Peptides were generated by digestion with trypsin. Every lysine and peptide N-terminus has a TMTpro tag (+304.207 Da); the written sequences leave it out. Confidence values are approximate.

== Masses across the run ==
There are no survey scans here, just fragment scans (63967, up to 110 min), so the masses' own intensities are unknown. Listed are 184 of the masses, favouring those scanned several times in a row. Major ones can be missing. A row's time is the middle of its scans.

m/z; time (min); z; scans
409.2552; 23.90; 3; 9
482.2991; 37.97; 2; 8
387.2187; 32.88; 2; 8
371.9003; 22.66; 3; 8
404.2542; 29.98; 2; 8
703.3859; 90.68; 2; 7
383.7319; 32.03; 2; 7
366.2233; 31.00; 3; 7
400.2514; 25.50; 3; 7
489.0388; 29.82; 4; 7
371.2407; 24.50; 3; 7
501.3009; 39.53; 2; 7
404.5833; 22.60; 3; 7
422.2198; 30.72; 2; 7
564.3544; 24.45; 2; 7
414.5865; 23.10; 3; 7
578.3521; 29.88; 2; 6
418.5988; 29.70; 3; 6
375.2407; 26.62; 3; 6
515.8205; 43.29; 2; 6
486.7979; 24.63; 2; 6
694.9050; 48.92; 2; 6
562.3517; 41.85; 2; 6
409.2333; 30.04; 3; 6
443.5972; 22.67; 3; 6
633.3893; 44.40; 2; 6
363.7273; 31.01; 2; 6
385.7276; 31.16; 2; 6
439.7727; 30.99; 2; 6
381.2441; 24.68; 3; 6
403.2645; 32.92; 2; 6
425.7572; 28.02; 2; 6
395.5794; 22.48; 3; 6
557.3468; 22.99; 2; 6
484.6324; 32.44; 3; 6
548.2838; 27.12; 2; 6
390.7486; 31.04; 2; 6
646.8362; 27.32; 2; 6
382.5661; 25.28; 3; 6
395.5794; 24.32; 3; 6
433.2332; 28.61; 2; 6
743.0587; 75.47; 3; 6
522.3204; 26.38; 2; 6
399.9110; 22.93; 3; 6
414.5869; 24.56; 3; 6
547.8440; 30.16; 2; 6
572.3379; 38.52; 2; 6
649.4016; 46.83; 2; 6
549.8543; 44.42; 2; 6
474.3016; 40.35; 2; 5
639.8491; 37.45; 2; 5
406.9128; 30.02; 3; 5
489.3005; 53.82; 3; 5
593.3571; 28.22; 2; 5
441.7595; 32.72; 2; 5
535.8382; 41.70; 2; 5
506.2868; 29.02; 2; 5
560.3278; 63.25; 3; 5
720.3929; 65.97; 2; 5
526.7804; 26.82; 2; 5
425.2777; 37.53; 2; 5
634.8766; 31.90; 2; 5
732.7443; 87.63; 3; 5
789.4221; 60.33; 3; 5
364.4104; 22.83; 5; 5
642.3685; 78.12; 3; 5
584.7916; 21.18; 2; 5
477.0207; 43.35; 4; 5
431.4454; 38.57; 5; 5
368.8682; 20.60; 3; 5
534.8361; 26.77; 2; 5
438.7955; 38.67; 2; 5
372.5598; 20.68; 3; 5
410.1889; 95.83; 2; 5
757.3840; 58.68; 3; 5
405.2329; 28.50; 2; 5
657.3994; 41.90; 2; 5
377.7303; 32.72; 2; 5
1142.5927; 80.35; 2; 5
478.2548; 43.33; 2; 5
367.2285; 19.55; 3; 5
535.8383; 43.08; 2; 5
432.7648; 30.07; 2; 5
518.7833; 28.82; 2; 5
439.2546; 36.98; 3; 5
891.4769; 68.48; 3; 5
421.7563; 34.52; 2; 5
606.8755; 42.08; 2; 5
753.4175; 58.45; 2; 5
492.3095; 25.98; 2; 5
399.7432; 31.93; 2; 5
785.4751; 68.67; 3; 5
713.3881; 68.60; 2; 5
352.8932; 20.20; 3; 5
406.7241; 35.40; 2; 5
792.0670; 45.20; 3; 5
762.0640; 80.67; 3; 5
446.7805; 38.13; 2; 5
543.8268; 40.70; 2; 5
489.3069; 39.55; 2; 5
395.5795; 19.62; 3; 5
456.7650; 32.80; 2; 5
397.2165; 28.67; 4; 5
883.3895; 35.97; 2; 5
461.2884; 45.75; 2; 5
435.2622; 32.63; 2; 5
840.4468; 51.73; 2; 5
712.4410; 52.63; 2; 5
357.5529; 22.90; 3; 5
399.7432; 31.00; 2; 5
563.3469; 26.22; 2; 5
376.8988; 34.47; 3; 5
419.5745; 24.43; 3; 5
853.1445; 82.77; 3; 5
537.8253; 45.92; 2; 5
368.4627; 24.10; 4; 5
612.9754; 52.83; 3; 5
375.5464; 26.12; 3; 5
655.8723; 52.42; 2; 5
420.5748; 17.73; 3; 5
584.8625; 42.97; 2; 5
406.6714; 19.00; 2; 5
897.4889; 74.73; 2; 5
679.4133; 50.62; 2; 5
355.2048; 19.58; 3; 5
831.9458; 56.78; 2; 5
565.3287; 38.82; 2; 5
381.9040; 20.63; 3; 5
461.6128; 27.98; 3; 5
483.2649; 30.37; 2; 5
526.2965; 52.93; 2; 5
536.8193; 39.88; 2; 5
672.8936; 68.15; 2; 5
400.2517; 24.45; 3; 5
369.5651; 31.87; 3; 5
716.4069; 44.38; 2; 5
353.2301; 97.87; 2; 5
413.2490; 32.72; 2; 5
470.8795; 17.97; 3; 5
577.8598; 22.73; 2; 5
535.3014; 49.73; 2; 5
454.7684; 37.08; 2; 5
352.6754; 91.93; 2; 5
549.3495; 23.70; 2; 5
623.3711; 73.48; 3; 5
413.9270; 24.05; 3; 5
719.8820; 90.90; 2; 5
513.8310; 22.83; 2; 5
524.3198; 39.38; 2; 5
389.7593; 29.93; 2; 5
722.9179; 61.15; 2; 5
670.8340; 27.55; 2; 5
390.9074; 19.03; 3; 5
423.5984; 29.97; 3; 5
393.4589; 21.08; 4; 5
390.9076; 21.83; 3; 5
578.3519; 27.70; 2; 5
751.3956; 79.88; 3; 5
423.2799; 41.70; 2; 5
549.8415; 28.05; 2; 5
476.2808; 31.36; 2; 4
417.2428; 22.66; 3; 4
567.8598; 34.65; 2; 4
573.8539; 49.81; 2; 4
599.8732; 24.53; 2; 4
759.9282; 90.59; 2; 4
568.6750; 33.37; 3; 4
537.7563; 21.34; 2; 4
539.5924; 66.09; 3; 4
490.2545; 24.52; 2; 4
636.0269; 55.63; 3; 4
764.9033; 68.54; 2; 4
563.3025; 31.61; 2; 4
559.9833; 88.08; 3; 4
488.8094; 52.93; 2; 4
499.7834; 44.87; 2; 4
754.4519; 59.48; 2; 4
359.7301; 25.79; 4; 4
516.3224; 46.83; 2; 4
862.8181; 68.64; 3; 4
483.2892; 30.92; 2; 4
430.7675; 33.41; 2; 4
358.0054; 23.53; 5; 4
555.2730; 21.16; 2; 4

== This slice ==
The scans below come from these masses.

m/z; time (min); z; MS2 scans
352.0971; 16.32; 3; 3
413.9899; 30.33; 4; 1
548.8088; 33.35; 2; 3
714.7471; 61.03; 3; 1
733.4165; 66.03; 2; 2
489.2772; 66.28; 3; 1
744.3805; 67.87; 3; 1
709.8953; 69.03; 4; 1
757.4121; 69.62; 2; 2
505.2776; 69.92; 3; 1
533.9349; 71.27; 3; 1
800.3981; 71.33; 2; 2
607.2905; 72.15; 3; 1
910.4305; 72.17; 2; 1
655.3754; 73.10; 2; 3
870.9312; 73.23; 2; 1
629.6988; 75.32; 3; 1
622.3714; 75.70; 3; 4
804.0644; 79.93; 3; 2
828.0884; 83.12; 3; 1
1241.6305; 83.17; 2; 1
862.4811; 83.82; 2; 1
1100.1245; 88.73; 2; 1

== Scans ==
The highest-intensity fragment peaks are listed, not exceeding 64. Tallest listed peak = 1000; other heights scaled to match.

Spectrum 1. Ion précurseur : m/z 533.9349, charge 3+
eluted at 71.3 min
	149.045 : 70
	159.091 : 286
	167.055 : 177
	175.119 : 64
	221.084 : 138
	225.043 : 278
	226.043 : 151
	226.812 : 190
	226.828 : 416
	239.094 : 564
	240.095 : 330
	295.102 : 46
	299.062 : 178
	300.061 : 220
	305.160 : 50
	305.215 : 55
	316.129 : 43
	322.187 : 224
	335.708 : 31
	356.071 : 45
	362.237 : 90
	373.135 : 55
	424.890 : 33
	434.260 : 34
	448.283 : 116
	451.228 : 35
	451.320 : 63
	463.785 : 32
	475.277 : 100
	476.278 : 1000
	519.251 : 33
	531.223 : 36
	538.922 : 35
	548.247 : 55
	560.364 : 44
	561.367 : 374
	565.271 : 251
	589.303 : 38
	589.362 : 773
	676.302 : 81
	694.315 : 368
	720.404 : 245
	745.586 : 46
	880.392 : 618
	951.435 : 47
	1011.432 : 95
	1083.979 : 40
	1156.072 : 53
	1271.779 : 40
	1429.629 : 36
Assignments:
y1 +R 175.119
y2 +F 322.187
y3 +E 451.228
y4 +N 565.271
y5 +E 694.315
y6 +W 880.392
y7 +M 1011.432
b1 +G 362.237
b2 +N 476.278
b3 +I 589.362
b4 +M 720.404
y2-NH3 305.160
y4-NH3 548.247
y5-H2O 676.302
a2 448.283
a3 561.367
int. WE 316.129
int. ENE 373.135
W immonium 159.091
cleaved tag 305.215
Leading candidate: GNIMWENEFR - very high

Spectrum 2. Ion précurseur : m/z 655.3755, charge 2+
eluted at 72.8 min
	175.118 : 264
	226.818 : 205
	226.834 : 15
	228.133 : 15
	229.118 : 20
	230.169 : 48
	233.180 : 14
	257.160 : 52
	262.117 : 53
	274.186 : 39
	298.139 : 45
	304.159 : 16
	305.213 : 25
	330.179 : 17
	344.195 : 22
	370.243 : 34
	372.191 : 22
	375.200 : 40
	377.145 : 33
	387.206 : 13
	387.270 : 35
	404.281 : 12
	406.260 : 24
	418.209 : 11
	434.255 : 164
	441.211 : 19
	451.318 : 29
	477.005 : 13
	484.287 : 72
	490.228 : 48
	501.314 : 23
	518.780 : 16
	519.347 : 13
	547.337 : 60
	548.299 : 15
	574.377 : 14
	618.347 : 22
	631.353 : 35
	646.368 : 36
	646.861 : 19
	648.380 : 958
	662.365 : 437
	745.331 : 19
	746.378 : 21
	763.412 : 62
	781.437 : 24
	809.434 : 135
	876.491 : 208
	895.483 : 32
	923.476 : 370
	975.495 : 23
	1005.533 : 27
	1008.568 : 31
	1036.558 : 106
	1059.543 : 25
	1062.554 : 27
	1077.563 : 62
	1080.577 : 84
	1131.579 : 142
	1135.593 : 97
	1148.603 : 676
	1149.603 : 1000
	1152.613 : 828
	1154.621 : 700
Assignments:
y1 +R 175.118
y2 +V 274.186
y3 +L 387.270
y4 +N 501.314
y5 +F 648.380
y6 +D 763.412
y7 +I 876.491
b1 +E 434.255
b2 +I 547.337
b3 +D 662.365
b4 +F 809.434
b5 +N 923.476
b6 +L 1036.558
y2-NH3 257.160
y3-NH3 370.243
y4-NH3 484.287
y5-NH3 631.353
y6-NH3 746.378
a1 406.260
a2 519.347
a4 781.437
a5 895.483
a6 1008.568
parent-H2O^2 646.368
parent-NH3^2 646.861
int. NL 228.133
int. ID 229.118
int. FN 262.117
int. FNL 375.200
int. DFN 377.145
int. IDFN 490.228
cleaved tag 305.213
Leading candidate: EIDFNLVR - very high

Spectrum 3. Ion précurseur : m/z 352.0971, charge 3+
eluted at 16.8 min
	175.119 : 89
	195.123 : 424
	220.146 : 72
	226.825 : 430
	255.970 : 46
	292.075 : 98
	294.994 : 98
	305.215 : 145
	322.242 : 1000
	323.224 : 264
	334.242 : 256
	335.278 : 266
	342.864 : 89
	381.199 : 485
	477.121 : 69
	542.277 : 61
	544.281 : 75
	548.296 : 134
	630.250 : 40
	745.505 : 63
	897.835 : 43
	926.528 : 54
Assignments: no ion series assigned
Leading candidate: no peptide assigned

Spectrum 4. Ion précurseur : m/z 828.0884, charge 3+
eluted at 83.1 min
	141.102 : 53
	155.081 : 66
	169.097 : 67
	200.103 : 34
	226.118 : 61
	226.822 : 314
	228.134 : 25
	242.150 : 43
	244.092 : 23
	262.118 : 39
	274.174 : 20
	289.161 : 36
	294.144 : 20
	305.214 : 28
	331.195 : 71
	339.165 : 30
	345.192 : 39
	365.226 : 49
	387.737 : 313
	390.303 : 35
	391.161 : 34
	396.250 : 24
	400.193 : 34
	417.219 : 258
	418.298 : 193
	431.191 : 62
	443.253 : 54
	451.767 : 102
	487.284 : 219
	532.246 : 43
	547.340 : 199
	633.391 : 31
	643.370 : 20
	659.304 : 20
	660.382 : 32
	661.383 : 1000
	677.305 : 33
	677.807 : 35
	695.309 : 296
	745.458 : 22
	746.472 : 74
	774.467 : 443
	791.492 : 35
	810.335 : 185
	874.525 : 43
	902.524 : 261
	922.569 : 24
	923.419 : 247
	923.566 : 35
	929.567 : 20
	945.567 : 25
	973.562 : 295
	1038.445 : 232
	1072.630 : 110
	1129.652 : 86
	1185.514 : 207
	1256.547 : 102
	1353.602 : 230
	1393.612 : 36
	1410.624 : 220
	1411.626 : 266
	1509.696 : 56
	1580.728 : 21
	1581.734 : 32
Assignments:
y2 +NR 289.161
y3 +Q 417.219
y4 +D 532.246
y5 +Y 695.309
y6 +D 810.335
y7 +L 923.419
y8 +D 1038.445
y9 +F 1185.514
y10 +A 1256.547
y11 +P 1353.602
y11^2 677.305
y12 +G 1410.624
y13 +V 1509.696
y14 +A 1580.728
b1 +L 418.298
b2 +E 547.340
b3 +N 661.383
b4 +L 774.467
b5 +Q 902.524
b6 +A 973.562
b7 +V 1072.630
b8 +G 1129.652
y3-NH3 400.193
b3-H2O 643.370
a1 390.303
a3 633.391
a4 746.472
a5 874.525
a6 945.567
int. PA-CO 141.102
int. GP 155.081
int. PA 169.097
int. QA 200.103
int. GPA 226.118
int. NL 228.134
int. LQ 242.150
int. EN 244.092
int. PAFD 431.191
int. PAFDLD 659.304
cleaved tag 305.214
y11^2+i 677.807
y12+i 1411.626
y14+i 1581.734
Leading candidate: LENLQAVGPAFDLDYDQNR - very high

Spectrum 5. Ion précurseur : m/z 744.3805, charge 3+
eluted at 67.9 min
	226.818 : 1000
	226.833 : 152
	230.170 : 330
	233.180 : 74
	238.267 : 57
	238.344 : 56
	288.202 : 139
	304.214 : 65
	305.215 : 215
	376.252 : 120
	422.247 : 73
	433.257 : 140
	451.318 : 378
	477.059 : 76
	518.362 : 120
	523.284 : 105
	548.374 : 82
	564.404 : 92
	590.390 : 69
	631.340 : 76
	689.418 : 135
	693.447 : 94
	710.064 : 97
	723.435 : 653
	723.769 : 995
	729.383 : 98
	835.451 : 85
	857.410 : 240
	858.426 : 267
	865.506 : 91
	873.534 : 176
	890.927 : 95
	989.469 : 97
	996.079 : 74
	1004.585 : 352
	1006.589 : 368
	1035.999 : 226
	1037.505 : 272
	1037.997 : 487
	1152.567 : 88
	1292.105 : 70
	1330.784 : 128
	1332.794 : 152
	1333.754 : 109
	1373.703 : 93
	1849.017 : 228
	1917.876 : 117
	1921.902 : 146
Assignments:
y2^2 +KR 304.214
y4 +EE 865.506
y4^2 433.257
y8 1373.703
b3 +FNY 729.383
b4 +E 858.426
b5 +M 989.469
y2-NH3 590.390
cleaved tag 305.215
Leading candidate: FNYEMYVDEEKR - high

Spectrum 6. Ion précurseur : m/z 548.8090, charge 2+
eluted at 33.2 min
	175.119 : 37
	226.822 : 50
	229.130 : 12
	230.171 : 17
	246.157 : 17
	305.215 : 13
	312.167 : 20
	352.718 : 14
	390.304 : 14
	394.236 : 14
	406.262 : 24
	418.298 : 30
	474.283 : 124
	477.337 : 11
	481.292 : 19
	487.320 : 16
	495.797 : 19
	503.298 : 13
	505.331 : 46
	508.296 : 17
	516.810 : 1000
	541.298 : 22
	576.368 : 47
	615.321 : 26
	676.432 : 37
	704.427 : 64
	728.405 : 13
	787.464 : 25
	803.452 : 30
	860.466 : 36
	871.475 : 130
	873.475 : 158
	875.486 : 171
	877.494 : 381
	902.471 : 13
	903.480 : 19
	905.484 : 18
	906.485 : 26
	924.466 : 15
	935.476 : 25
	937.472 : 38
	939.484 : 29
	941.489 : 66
Assignments:
y1 +R 175.119
y2 +A 246.157
b1 +L 418.298
b2 +S 505.331
b3 +A 576.368
b4 +Q 704.427
y2-NH3 229.130
y6-CH4SO 615.321
b2-H2O 487.320
b5-CH4SO 787.464
a1 390.304
a2 477.337
a4 676.432
parent-CH4SO^2 516.810
cleaved tag 305.215
Leading candidate: LSAQM[+15.9949]AR - high

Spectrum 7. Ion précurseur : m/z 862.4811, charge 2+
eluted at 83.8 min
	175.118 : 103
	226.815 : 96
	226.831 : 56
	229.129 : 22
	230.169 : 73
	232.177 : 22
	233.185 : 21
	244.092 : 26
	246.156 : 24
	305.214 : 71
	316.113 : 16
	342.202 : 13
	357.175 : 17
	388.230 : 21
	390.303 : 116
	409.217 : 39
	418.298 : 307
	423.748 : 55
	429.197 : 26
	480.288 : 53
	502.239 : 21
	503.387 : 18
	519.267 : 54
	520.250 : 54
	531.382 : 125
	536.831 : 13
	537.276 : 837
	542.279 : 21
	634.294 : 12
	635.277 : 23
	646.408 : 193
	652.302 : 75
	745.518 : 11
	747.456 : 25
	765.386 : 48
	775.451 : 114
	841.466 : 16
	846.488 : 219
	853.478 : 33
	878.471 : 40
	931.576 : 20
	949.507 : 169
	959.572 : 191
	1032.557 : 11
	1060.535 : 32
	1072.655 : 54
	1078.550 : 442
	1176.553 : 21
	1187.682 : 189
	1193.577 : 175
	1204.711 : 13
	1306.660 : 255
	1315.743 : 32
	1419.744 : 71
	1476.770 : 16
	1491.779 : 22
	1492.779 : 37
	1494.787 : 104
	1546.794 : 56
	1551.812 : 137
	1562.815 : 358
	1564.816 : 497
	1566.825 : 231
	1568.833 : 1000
Assignments:
y1 +R 175.118
y2 +A 246.156
y3 +Y 409.217
y4 +Q 537.276
y5 +D 652.302
y6 +L 765.386
y7 +L 878.471
y8 +A 949.507
y9 +E 1078.550
y10 +D 1193.577
y11 +I 1306.660
b1 +L 418.298
b2 +I 531.382
b3 +D 646.408
b4 +E 775.451
b5 +A 846.488
b6 +L 959.572
b7 +L 1072.655
b8 +D 1187.682
b9 +Q 1315.743
y2-NH3 229.129
y4-H2O 519.267
y4-NH3 520.250
y5-H2O 634.294
y5-NH3 635.277
y9-H2O 1060.535
y10-NH3 1176.553
a1 390.303
a2 503.387
a4 747.456
a6 931.576
parent-H2O^2 853.478
int. DQ 244.092
int. DEA 316.113
int. LLD 342.202
int. LDQ 357.175
int. IDEA 429.197
cleaved tag 305.214
Leading candidate: LIDEALLDQYAR - very high

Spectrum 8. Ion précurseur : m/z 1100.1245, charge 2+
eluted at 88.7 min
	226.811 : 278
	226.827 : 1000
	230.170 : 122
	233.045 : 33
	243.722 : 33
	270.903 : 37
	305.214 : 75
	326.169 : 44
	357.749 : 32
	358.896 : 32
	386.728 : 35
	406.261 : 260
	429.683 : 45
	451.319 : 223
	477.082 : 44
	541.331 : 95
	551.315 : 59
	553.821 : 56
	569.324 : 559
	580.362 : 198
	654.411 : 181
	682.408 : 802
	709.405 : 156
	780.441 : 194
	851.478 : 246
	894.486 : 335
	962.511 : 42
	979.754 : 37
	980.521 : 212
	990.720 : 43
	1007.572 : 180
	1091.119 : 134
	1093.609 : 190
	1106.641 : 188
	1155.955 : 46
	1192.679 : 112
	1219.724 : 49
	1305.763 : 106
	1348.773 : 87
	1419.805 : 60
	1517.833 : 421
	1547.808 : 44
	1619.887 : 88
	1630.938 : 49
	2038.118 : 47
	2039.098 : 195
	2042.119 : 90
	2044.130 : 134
Assignments:
y1 +K 451.319
y2 +E 580.362
y3 +E 709.405
y4 +A 780.441
y5 +A 851.478
y6 +E 980.521
y7 +I 1093.609
y8 +V 1192.679
y9 +I 1305.763
y11 +PD 1517.833
b1 +T 406.261
b2 +Y 569.324
b3 +L 682.408
b5 +PD 894.486
b6 +I 1007.572
b7 +V 1106.641
b8 +I 1219.724
b9 +E 1348.773
b10 +A 1419.805
b12 +AE 1619.887
y6-H2O 962.511
b2-H2O 551.315
a2 541.331
a3 654.411
parent-H2O^2 1091.119
int. LPD 326.169
cleaved tag 305.214
Leading candidate: TYLPDIVIEAAEEK - very high

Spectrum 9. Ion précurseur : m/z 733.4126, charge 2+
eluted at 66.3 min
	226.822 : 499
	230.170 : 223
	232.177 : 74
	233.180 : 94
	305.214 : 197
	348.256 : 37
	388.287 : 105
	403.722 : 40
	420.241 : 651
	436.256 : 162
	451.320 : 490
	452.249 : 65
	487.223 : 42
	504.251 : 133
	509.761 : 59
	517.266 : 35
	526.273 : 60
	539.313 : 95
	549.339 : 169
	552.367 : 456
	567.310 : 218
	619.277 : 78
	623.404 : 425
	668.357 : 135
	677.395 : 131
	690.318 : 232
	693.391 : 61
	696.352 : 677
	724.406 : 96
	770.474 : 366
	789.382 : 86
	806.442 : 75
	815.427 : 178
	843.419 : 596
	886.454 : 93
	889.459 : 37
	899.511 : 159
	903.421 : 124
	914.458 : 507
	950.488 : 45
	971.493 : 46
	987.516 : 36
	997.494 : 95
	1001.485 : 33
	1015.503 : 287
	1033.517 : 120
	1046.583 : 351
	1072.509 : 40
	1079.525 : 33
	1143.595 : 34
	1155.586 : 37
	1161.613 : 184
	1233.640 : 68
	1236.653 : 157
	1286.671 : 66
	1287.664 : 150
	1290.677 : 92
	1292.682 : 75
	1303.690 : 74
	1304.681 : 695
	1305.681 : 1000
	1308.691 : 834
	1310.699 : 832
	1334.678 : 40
Assignments:
y1 +K 451.320
y2 +T 552.367
y3 +A 623.404
y4 +F 770.474
y5 +E 899.511
y6 +F 1046.583
b1 +D 420.241
b2 +F 567.310
b3 +E 696.352
b4 +F 843.419
b5 +A 914.458
b6 +T 1015.503
b6-H2O 997.494
a2 539.313
a3 668.357
a4 815.427
a6 987.516
parent-H2O^2 724.406
cleaved tag 305.214
Leading candidate: DFEFATK - very high
Further peaks fit a co-eluting peptide: M[+15.9949]IQEQTMLNVADNSGAR [z=3] - y5 504.251, y6 619.277, y7 690.318, b3 693.391, y8 789.382, y9 903.421, b5 950.488

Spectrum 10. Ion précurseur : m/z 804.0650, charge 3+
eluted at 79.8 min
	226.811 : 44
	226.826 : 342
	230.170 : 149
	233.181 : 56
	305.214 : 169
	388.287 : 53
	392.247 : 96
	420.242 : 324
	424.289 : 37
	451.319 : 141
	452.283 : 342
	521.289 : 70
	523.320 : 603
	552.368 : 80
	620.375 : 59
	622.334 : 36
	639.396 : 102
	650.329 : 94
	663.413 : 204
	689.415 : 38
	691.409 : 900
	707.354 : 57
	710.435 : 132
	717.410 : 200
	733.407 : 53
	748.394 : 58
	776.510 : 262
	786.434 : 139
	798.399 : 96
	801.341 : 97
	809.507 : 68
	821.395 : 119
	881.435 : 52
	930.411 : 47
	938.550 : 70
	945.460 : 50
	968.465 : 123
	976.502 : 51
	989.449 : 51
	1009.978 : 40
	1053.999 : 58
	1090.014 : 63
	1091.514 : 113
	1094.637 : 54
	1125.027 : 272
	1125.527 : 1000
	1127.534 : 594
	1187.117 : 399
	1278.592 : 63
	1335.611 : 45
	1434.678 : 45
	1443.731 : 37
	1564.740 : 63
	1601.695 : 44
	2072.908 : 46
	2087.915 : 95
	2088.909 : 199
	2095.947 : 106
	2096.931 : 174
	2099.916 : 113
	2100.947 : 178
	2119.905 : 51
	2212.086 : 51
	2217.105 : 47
Assignments:
y1 +K 451.319
y2 +T 552.368
y3 +S 639.396
y4 +A 710.435
y5 +V 809.507
y6 +E[+37.9559] 976.502
y14^2 945.460
y15^2 +E 1009.978
b1 +S 392.247
b2 +E 521.289
b3 +E 650.329
b4 +G 707.354
b5 +N 821.395
b6 +F 968.465
b8 +FY 1278.592
b9 +G 1335.611
b10 +V 1434.678
b11 +E[+37.9559] 1601.695
a3 622.334
parent-NH3^3 798.399
cleaved tag 305.214
Leading candidate: SEEGNFFYGVEVASTK plus a potassium ion in place of a proton (+37.956 Da), site not determined - high

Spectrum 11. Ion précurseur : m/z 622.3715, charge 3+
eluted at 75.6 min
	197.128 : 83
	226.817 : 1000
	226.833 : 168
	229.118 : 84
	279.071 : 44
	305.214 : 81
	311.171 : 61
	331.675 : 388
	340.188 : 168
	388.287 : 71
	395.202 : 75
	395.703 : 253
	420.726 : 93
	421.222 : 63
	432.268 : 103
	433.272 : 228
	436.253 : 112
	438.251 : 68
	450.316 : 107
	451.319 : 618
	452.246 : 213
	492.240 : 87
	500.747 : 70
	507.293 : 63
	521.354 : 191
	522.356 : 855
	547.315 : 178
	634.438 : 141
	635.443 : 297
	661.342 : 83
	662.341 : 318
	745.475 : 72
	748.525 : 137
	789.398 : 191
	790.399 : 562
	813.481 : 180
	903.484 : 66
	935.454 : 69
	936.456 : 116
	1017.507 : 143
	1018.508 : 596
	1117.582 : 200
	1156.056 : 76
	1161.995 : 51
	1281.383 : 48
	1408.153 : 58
Assignments:
y1 +K 451.319
y2 +A 522.356
y3 +L 635.443
y4 +L 748.525
b1 +Q 433.272
b2 +N 547.315
b3 +D 662.341
b4 +Q 790.399
b5 +I 903.484
b6 +D 1018.508
b7 +V 1117.582
int. ID 229.118
cleaved tag 305.214
Leading candidate: QNDQIDVLLAK - very high

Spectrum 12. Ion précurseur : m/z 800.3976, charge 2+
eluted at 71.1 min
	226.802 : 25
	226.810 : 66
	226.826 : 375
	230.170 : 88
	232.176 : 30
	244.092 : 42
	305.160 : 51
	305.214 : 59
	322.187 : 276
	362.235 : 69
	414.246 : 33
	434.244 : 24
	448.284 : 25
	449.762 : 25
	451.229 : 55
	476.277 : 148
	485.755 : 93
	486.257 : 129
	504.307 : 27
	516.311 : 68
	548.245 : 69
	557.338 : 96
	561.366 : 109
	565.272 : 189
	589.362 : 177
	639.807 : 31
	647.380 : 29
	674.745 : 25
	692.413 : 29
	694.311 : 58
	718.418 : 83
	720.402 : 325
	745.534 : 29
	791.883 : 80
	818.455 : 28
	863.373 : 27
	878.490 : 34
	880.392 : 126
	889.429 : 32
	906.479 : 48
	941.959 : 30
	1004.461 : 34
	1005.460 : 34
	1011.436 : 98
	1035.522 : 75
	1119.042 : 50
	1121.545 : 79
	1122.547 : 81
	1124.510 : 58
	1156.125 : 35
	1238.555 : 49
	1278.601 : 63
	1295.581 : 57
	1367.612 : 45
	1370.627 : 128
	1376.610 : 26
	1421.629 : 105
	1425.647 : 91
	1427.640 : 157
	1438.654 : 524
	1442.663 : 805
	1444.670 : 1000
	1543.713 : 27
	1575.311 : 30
The same neutral mass as scan 1, in a different charge state and at about the same time. Recurring here: that scan's b3, b4, y2, y3, y4, y5, y6 and y7.
Assignments:
y2 +FR 322.187
y3 +E 451.229
y4 +N 565.272
y5 +E 694.311
y6 +W 880.392
y7 +M 1011.436
y8 +I 1124.510
y9 +N 1238.555
b1 +G 362.235
b2 +N 476.277
b3 +I 589.362
b4 +M 720.402
b5 +W 906.479
b6 +E 1035.522
b8 +NE 1278.601
y2-NH3 305.160
y4-NH3 548.245
y6-NH3 863.373
a2 448.284
a3 561.366
a5 878.490
parent-NH3^2 791.883
cleaved tag 305.214
Leading candidate: GNIMWENEFR - very high

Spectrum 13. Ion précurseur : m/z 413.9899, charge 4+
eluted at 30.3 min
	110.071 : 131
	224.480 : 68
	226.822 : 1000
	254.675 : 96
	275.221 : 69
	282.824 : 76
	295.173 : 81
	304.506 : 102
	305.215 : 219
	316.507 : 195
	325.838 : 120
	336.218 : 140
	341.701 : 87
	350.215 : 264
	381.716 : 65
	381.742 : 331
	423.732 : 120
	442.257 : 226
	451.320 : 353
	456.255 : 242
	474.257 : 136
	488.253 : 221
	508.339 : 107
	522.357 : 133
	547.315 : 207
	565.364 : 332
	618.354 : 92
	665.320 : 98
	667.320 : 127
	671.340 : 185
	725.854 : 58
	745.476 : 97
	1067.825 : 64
Assignments:
y1 +K 451.320
y2 +G 508.339
y2^2 254.675
y3 +G 565.364
b3^2 +RTH 350.215
b4^2 +M[+15.9949] 423.732
b4^3 282.824
b5^2 +E 488.253
b5^3 325.838
b3-NH3^2 341.701
H immonium 110.071
cleaved tag 305.215
Leading candidate: RTHM[+15.9949]ELGGK - very high

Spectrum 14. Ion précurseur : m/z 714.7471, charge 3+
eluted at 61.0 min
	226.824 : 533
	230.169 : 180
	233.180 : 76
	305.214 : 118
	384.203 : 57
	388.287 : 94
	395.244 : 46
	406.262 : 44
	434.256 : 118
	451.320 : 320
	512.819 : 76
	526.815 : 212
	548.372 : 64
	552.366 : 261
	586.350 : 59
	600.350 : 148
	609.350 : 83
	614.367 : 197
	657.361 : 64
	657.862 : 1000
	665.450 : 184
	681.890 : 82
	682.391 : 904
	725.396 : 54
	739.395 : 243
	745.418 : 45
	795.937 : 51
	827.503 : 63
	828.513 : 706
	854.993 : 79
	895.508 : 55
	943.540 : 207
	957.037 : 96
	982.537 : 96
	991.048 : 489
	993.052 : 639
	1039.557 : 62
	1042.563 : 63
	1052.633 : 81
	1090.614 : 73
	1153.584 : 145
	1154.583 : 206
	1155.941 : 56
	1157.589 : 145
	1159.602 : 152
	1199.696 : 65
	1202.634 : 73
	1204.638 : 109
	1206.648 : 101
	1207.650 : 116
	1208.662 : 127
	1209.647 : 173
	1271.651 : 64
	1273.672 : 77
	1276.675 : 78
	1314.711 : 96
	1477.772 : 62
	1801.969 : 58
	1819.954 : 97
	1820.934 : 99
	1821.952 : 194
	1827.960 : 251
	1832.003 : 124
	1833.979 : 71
Assignments:
y1 +K 451.320
y2 +T 552.366
y3 +L 665.450
y4 +Y 828.513
y5 +N[+0.9840] 943.540
y6 +F 1090.614
y8 +GE 1276.675
y9^2 +K 854.993
b1 +E 434.256
b4 +KGE 1052.633
b4^2 526.815
b5 +F 1199.696
b5^2 600.350
b6 +N[+0.9840] 1314.711
b6^2 657.862
b7 +Y 1477.772
b7^2 739.395
b8^2 +L 795.937
y7-NH3 1202.634
a1 406.262
cleaved tag 305.214
Leading candidate: EKGEFN[+0.9840]YLTK - very high

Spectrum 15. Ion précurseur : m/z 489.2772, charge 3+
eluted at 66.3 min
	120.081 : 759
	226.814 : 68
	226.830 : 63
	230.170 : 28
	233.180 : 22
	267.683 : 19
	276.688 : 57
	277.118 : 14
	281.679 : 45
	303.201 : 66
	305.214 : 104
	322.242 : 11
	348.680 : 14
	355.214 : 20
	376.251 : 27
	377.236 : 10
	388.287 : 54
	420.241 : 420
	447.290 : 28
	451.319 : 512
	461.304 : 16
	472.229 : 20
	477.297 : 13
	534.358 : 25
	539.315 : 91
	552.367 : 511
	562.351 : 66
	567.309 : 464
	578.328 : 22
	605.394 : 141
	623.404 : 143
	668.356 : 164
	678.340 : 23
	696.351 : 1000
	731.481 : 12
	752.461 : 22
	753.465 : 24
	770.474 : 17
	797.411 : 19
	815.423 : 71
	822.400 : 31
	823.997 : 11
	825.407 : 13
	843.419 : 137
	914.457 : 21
The same neutral mass as scan 9, in a different charge state and at about the same time. The peaks in common include that scan's b2, b3, b4, b5, y1, y2, y3 and y4.
Assignments:
y1 +K 451.319
y2 +T 552.367
y2^2 276.688
y3 +A 623.404
y4 +F 770.474
b1 +D 420.241
b2 +F 567.309
b3 +E 696.351
b4 +F 843.419
b5 +A 914.457
y2-H2O 534.358
y2-H2O^2 267.683
y3-H2O 605.394
y3-H2O^2 303.201
y4-H2O 752.461
b3-H2O 678.340
b4-H2O 825.407
a2 539.315
a3 668.356
a4 815.423
int. FE 277.118
F immonium 120.081
cleaved tag 305.214
Leading candidate: DFEFATK - very high

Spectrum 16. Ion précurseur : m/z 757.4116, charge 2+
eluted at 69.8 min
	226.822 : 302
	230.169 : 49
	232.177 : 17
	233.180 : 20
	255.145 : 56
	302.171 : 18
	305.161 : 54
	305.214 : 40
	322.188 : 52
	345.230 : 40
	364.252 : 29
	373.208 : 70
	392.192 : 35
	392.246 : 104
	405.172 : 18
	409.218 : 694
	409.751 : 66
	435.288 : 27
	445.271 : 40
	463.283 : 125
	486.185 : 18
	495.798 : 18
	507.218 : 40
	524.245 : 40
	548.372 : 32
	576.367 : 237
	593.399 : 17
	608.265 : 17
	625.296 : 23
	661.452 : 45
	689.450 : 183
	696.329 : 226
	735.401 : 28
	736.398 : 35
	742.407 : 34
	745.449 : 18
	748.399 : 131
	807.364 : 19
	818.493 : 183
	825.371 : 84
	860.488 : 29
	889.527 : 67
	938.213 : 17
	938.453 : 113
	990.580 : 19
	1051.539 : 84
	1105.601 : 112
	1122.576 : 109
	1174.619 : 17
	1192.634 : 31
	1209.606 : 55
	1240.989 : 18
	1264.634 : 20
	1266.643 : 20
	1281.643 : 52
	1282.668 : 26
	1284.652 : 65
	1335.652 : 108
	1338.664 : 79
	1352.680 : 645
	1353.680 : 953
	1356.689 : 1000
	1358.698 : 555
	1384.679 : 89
Assignments:
y2 +FR 322.188
y3 +S 409.218
y4 +D 524.245
y5 +T 625.296
y6 +A 696.329
y7 +E 825.371
y8 +I 938.453
y9 +L 1051.539
y10 +A 1122.576
b1 +S 392.246
b2 +A 463.283
b3 +L 576.367
b4 +I 689.450
b5 +E 818.493
b6 +A 889.527
b7 +T 990.580
b8 +D 1105.601
b9 +S 1192.634
y2-NH3 305.161
y3-NH3 392.192
y4-NH3 507.218
y5-NH3 608.265
y7-H2O 807.364
b2-H2O 445.271
b9-H2O 1174.619
a1 364.252
a2 435.288
a3 548.372
a4 661.452
parent-H2O^2 748.399
cleaved tag 305.214
Leading candidate: SALIEATDSFR - very high

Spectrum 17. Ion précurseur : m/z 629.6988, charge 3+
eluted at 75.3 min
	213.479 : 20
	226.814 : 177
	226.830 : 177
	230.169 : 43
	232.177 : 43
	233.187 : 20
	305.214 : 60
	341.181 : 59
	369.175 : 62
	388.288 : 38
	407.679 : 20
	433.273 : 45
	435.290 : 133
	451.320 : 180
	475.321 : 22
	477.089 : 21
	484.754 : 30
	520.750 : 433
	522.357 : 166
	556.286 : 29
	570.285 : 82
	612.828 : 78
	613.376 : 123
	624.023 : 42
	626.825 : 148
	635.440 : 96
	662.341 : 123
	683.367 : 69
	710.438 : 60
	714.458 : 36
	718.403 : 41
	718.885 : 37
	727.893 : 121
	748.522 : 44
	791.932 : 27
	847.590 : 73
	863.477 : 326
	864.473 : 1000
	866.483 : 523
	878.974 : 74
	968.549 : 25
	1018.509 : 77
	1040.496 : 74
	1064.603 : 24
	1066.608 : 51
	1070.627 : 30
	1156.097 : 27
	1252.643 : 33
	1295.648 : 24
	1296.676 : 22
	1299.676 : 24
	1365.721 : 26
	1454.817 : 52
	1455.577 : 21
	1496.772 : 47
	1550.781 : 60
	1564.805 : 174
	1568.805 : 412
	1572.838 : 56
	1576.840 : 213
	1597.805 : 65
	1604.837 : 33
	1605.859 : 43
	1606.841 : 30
Against scan 11, the neutral mass is about 21.98 Da heavier. Shared peaks include that scan's b1, b3, y1, y2, y3 and y4. Shifted by that mass: scan 11's b6 to 1040.496.
Assignments:
y1 +K 451.320
y2 +A 522.357
y3 +L 635.440
y4 +L 748.522
y5 +V 847.590
y8^2 +QID[+21.9819] 613.376
y10 +ND 1454.817
b1 +Q 433.273
b3 +ND 662.341
b6 +QID[+21.9819] 1040.496
b8 +VL 1252.643
b9 +L 1365.721
parent-NH3^3 624.023
cleaved tag 305.214
Leading candidate: QNDQIDVLLAK plus a sodium ion in place of a proton (+21.982 Da), site not determined - high

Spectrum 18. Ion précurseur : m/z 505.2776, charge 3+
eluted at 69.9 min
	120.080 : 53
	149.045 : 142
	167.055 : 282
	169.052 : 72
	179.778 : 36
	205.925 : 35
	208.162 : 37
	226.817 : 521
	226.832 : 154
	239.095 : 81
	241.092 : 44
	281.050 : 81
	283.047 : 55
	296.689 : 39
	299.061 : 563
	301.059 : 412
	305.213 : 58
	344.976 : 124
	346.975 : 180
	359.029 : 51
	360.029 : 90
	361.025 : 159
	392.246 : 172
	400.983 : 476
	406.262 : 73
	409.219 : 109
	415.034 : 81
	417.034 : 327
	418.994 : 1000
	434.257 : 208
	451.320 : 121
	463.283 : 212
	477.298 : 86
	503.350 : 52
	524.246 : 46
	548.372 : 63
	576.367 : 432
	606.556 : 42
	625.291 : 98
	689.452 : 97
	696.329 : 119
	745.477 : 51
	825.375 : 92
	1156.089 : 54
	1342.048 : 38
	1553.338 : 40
The same neutral mass as scan 16, in a different charge state and at about the same time. The peaks in common include scan 16's b2, b3, b4, y3, y4, y5, y6 and y7.
Assignments:
y3 +SFR 409.219
y4 +D 524.246
y5 +T 625.291
y6 +A 696.329
y7 +E 825.375
b1 +S 392.246
b2 +A 463.283
b3 +L 576.367
b4 +I 689.452
a3 548.372
F immonium 120.080
cleaved tag 305.213
Leading candidate: SALIEATDSFR - very high

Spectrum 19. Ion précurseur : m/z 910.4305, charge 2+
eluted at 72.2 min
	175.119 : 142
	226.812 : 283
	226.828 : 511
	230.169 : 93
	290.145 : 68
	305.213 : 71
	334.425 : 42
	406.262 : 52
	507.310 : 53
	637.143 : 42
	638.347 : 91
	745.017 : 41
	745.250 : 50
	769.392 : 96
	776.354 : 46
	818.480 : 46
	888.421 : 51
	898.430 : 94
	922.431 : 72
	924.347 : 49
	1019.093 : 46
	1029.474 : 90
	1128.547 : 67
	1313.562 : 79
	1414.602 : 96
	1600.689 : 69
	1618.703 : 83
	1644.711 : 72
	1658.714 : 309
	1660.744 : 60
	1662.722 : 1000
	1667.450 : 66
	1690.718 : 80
Assignments:
y1 +R 175.119
y2 +D 290.145
y8 922.431
y11 +MME 1313.562
y12 +T 1414.602
b1 +T 406.262
b2 +T 507.310
b3 +M 638.347
b4 +M 769.392
b5 +E 898.430
b6 +M 1029.474
b7 +V 1128.547
cleaved tag 305.213
Leading candidate: TTMMEMVTATEDR - very high

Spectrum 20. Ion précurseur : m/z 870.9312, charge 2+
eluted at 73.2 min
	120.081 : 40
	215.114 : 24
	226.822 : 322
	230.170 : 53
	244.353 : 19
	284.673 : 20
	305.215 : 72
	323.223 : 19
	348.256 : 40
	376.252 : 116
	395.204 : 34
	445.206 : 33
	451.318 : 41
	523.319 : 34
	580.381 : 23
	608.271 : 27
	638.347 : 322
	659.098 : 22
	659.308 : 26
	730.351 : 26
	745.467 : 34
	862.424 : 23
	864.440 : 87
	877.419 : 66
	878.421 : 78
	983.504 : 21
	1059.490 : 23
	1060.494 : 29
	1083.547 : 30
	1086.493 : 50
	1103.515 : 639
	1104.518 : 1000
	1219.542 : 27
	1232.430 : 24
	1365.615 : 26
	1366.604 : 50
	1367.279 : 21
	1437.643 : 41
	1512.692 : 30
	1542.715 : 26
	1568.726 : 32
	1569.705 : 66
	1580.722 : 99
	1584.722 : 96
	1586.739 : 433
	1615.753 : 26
Assignments:
y3 +YGR 395.204
y5 +YT 659.308
y6 +A 730.351
y7 +F 877.419
y9 +PE 1103.515
y11 +FD 1365.615
b1 +A 376.252
b2 +F 523.319
b3 +D 638.347
b5 +PE 864.440
y2-NH3 215.114
y9-NH3 1086.493
a1 348.256
parent-NH3^2 862.424
int. PEFA 445.206
int. PEFAY 608.271
F immonium 120.081
cleaved tag 305.215
Leading candidate: AFDPEFAYTYGR - very high

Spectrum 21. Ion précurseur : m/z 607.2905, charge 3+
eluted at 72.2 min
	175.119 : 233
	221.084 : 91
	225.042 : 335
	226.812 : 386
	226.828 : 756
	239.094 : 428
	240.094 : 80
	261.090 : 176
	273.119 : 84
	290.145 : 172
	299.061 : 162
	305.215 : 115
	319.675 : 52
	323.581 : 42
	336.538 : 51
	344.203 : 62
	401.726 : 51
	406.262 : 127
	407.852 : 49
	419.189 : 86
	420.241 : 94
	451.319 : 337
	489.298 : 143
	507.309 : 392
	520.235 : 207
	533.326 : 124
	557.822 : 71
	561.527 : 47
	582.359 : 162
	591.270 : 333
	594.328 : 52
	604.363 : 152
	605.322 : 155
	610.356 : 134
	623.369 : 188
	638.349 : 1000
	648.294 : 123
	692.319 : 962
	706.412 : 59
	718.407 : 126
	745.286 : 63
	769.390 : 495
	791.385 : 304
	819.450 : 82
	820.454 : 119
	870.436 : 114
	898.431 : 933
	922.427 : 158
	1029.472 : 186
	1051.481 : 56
The same neutral mass as scan 19, at another charge and at about the same time. Shared peaks include that scan's b2, b3, b4, b5, b6, y1, y2 and y8.
Assignments:
y1 +R 175.119
y2 +D 290.145
y3 +E 419.189
y4 +T 520.235
y5 +A 591.270
y6 +T 692.319
y7 +V 791.385
y8 +M 922.427
b1 +T 406.262
b2 +T 507.309
b3 +M 638.349
b4 +M 769.390
b5 +E 898.431
b6 +M 1029.472
y2-NH3 273.119
b2-H2O 489.298
a3 610.356
a5 870.436
int. ME 261.090
cleaved tag 305.215
Leading candidate: TTMMEMVTATEDR - very high

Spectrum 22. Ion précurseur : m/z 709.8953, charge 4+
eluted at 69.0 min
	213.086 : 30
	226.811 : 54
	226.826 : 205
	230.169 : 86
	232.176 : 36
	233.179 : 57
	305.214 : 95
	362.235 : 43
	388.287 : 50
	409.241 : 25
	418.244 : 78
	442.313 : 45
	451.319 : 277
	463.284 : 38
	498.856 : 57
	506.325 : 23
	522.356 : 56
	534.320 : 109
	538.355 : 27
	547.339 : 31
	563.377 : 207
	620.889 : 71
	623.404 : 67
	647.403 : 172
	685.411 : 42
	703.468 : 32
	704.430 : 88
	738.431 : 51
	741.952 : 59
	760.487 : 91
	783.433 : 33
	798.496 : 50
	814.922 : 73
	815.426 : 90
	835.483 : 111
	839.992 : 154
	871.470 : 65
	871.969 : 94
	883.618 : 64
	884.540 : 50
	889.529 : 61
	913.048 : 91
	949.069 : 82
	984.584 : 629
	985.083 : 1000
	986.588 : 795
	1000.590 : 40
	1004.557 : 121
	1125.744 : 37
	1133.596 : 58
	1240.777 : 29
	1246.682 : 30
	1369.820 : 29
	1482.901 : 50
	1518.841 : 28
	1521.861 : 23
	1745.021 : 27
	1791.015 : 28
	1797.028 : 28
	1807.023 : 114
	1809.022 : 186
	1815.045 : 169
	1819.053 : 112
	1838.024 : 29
Assignments:
y1 +K 451.319
y2 +A 522.356
y3 +T 623.404
y4 +D 738.431
y5 +P 835.483
y5^2 418.244
b10^2 814.922
b11^2 +L 871.470
y5-H2O^2 409.241
cleaved tag 305.214
b10^2+i 815.426
b11^2+i 871.969
Leading candidate: M[+15.9949]AEEEKTAGGLFIPDTAK - high
Further peaks fit a co-eluting peptide: GTAILEDELKK [z=3] - b2 463.284, b3 534.320, b4 647.403, b5 760.487, y2 883.618, b6 889.529, b7 1004.557, y4 1125.744, b8 1133.596, y5 1240.777, b9 1246.682, y6 1369.820, y7 1482.901

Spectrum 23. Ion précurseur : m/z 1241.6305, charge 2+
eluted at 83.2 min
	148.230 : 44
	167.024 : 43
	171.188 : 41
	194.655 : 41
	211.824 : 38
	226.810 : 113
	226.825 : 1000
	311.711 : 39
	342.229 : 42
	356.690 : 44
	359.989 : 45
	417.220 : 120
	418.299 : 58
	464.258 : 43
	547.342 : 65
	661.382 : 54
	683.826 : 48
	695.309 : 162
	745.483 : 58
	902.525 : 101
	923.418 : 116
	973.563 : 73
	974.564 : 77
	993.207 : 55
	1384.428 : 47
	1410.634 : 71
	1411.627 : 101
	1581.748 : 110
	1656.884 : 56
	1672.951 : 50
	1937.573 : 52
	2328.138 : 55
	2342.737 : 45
The same neutral mass as scan 4, at another charge and at about the same time. Recurring here: scan 4's b2, b3, b5, b6, y3, y5, y7 and y12.
Assignments:
y3 +QNR 417.220
y5 +YD 695.309
y7 +LD 923.418
y12 1410.634
b1 +L 418.299
b2 +E 547.342
b3 +N 661.382
b5 +LQ 902.525
b6 +A 973.563
b6+i 974.564
y12+i 1411.627
Leading candidate: LENLQAVGPAFDLDYDQNR - very high

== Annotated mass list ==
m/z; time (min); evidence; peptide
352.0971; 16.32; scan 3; unlabelled
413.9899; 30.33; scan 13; RTHM[+15.9949]ELGGK
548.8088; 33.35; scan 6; LSAQM[+15.9949]AR
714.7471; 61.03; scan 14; EKGEFN[+0.9840]YLTK
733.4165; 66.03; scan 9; DFEFATK
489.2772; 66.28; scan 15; DFEFATK
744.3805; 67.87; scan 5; FNYEMYVDEEKR
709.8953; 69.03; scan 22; M[+15.9949]AEEEKTAGGLFIPDTAK
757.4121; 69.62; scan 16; SALIEATDSFR
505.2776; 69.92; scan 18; SALIEATDSFR
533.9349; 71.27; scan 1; GNIMWENEFR
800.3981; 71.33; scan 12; GNIMWENEFR
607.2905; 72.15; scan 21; TTMMEMVTATEDR
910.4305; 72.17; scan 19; TTMMEMVTATEDR
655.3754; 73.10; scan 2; EIDFNLVR
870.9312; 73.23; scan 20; AFDPEFAYTYGR
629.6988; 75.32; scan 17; QNDQIDVLLAK, carrying a sodium ion in place of a proton (+21.982 Da) at an undetermined site
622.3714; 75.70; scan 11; QNDQIDVLLAK
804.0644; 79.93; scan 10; SEEGNFFYGVEVASTK with a potassium ion in place of a proton (+37.956 Da); the site is not settled
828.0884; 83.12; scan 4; LENLQAVGPAFDLDYDQNR
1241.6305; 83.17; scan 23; LENLQAVGPAFDLDYDQNR
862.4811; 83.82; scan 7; LIDEALLDQYAR
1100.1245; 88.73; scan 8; TYLPDIVIEAAEEK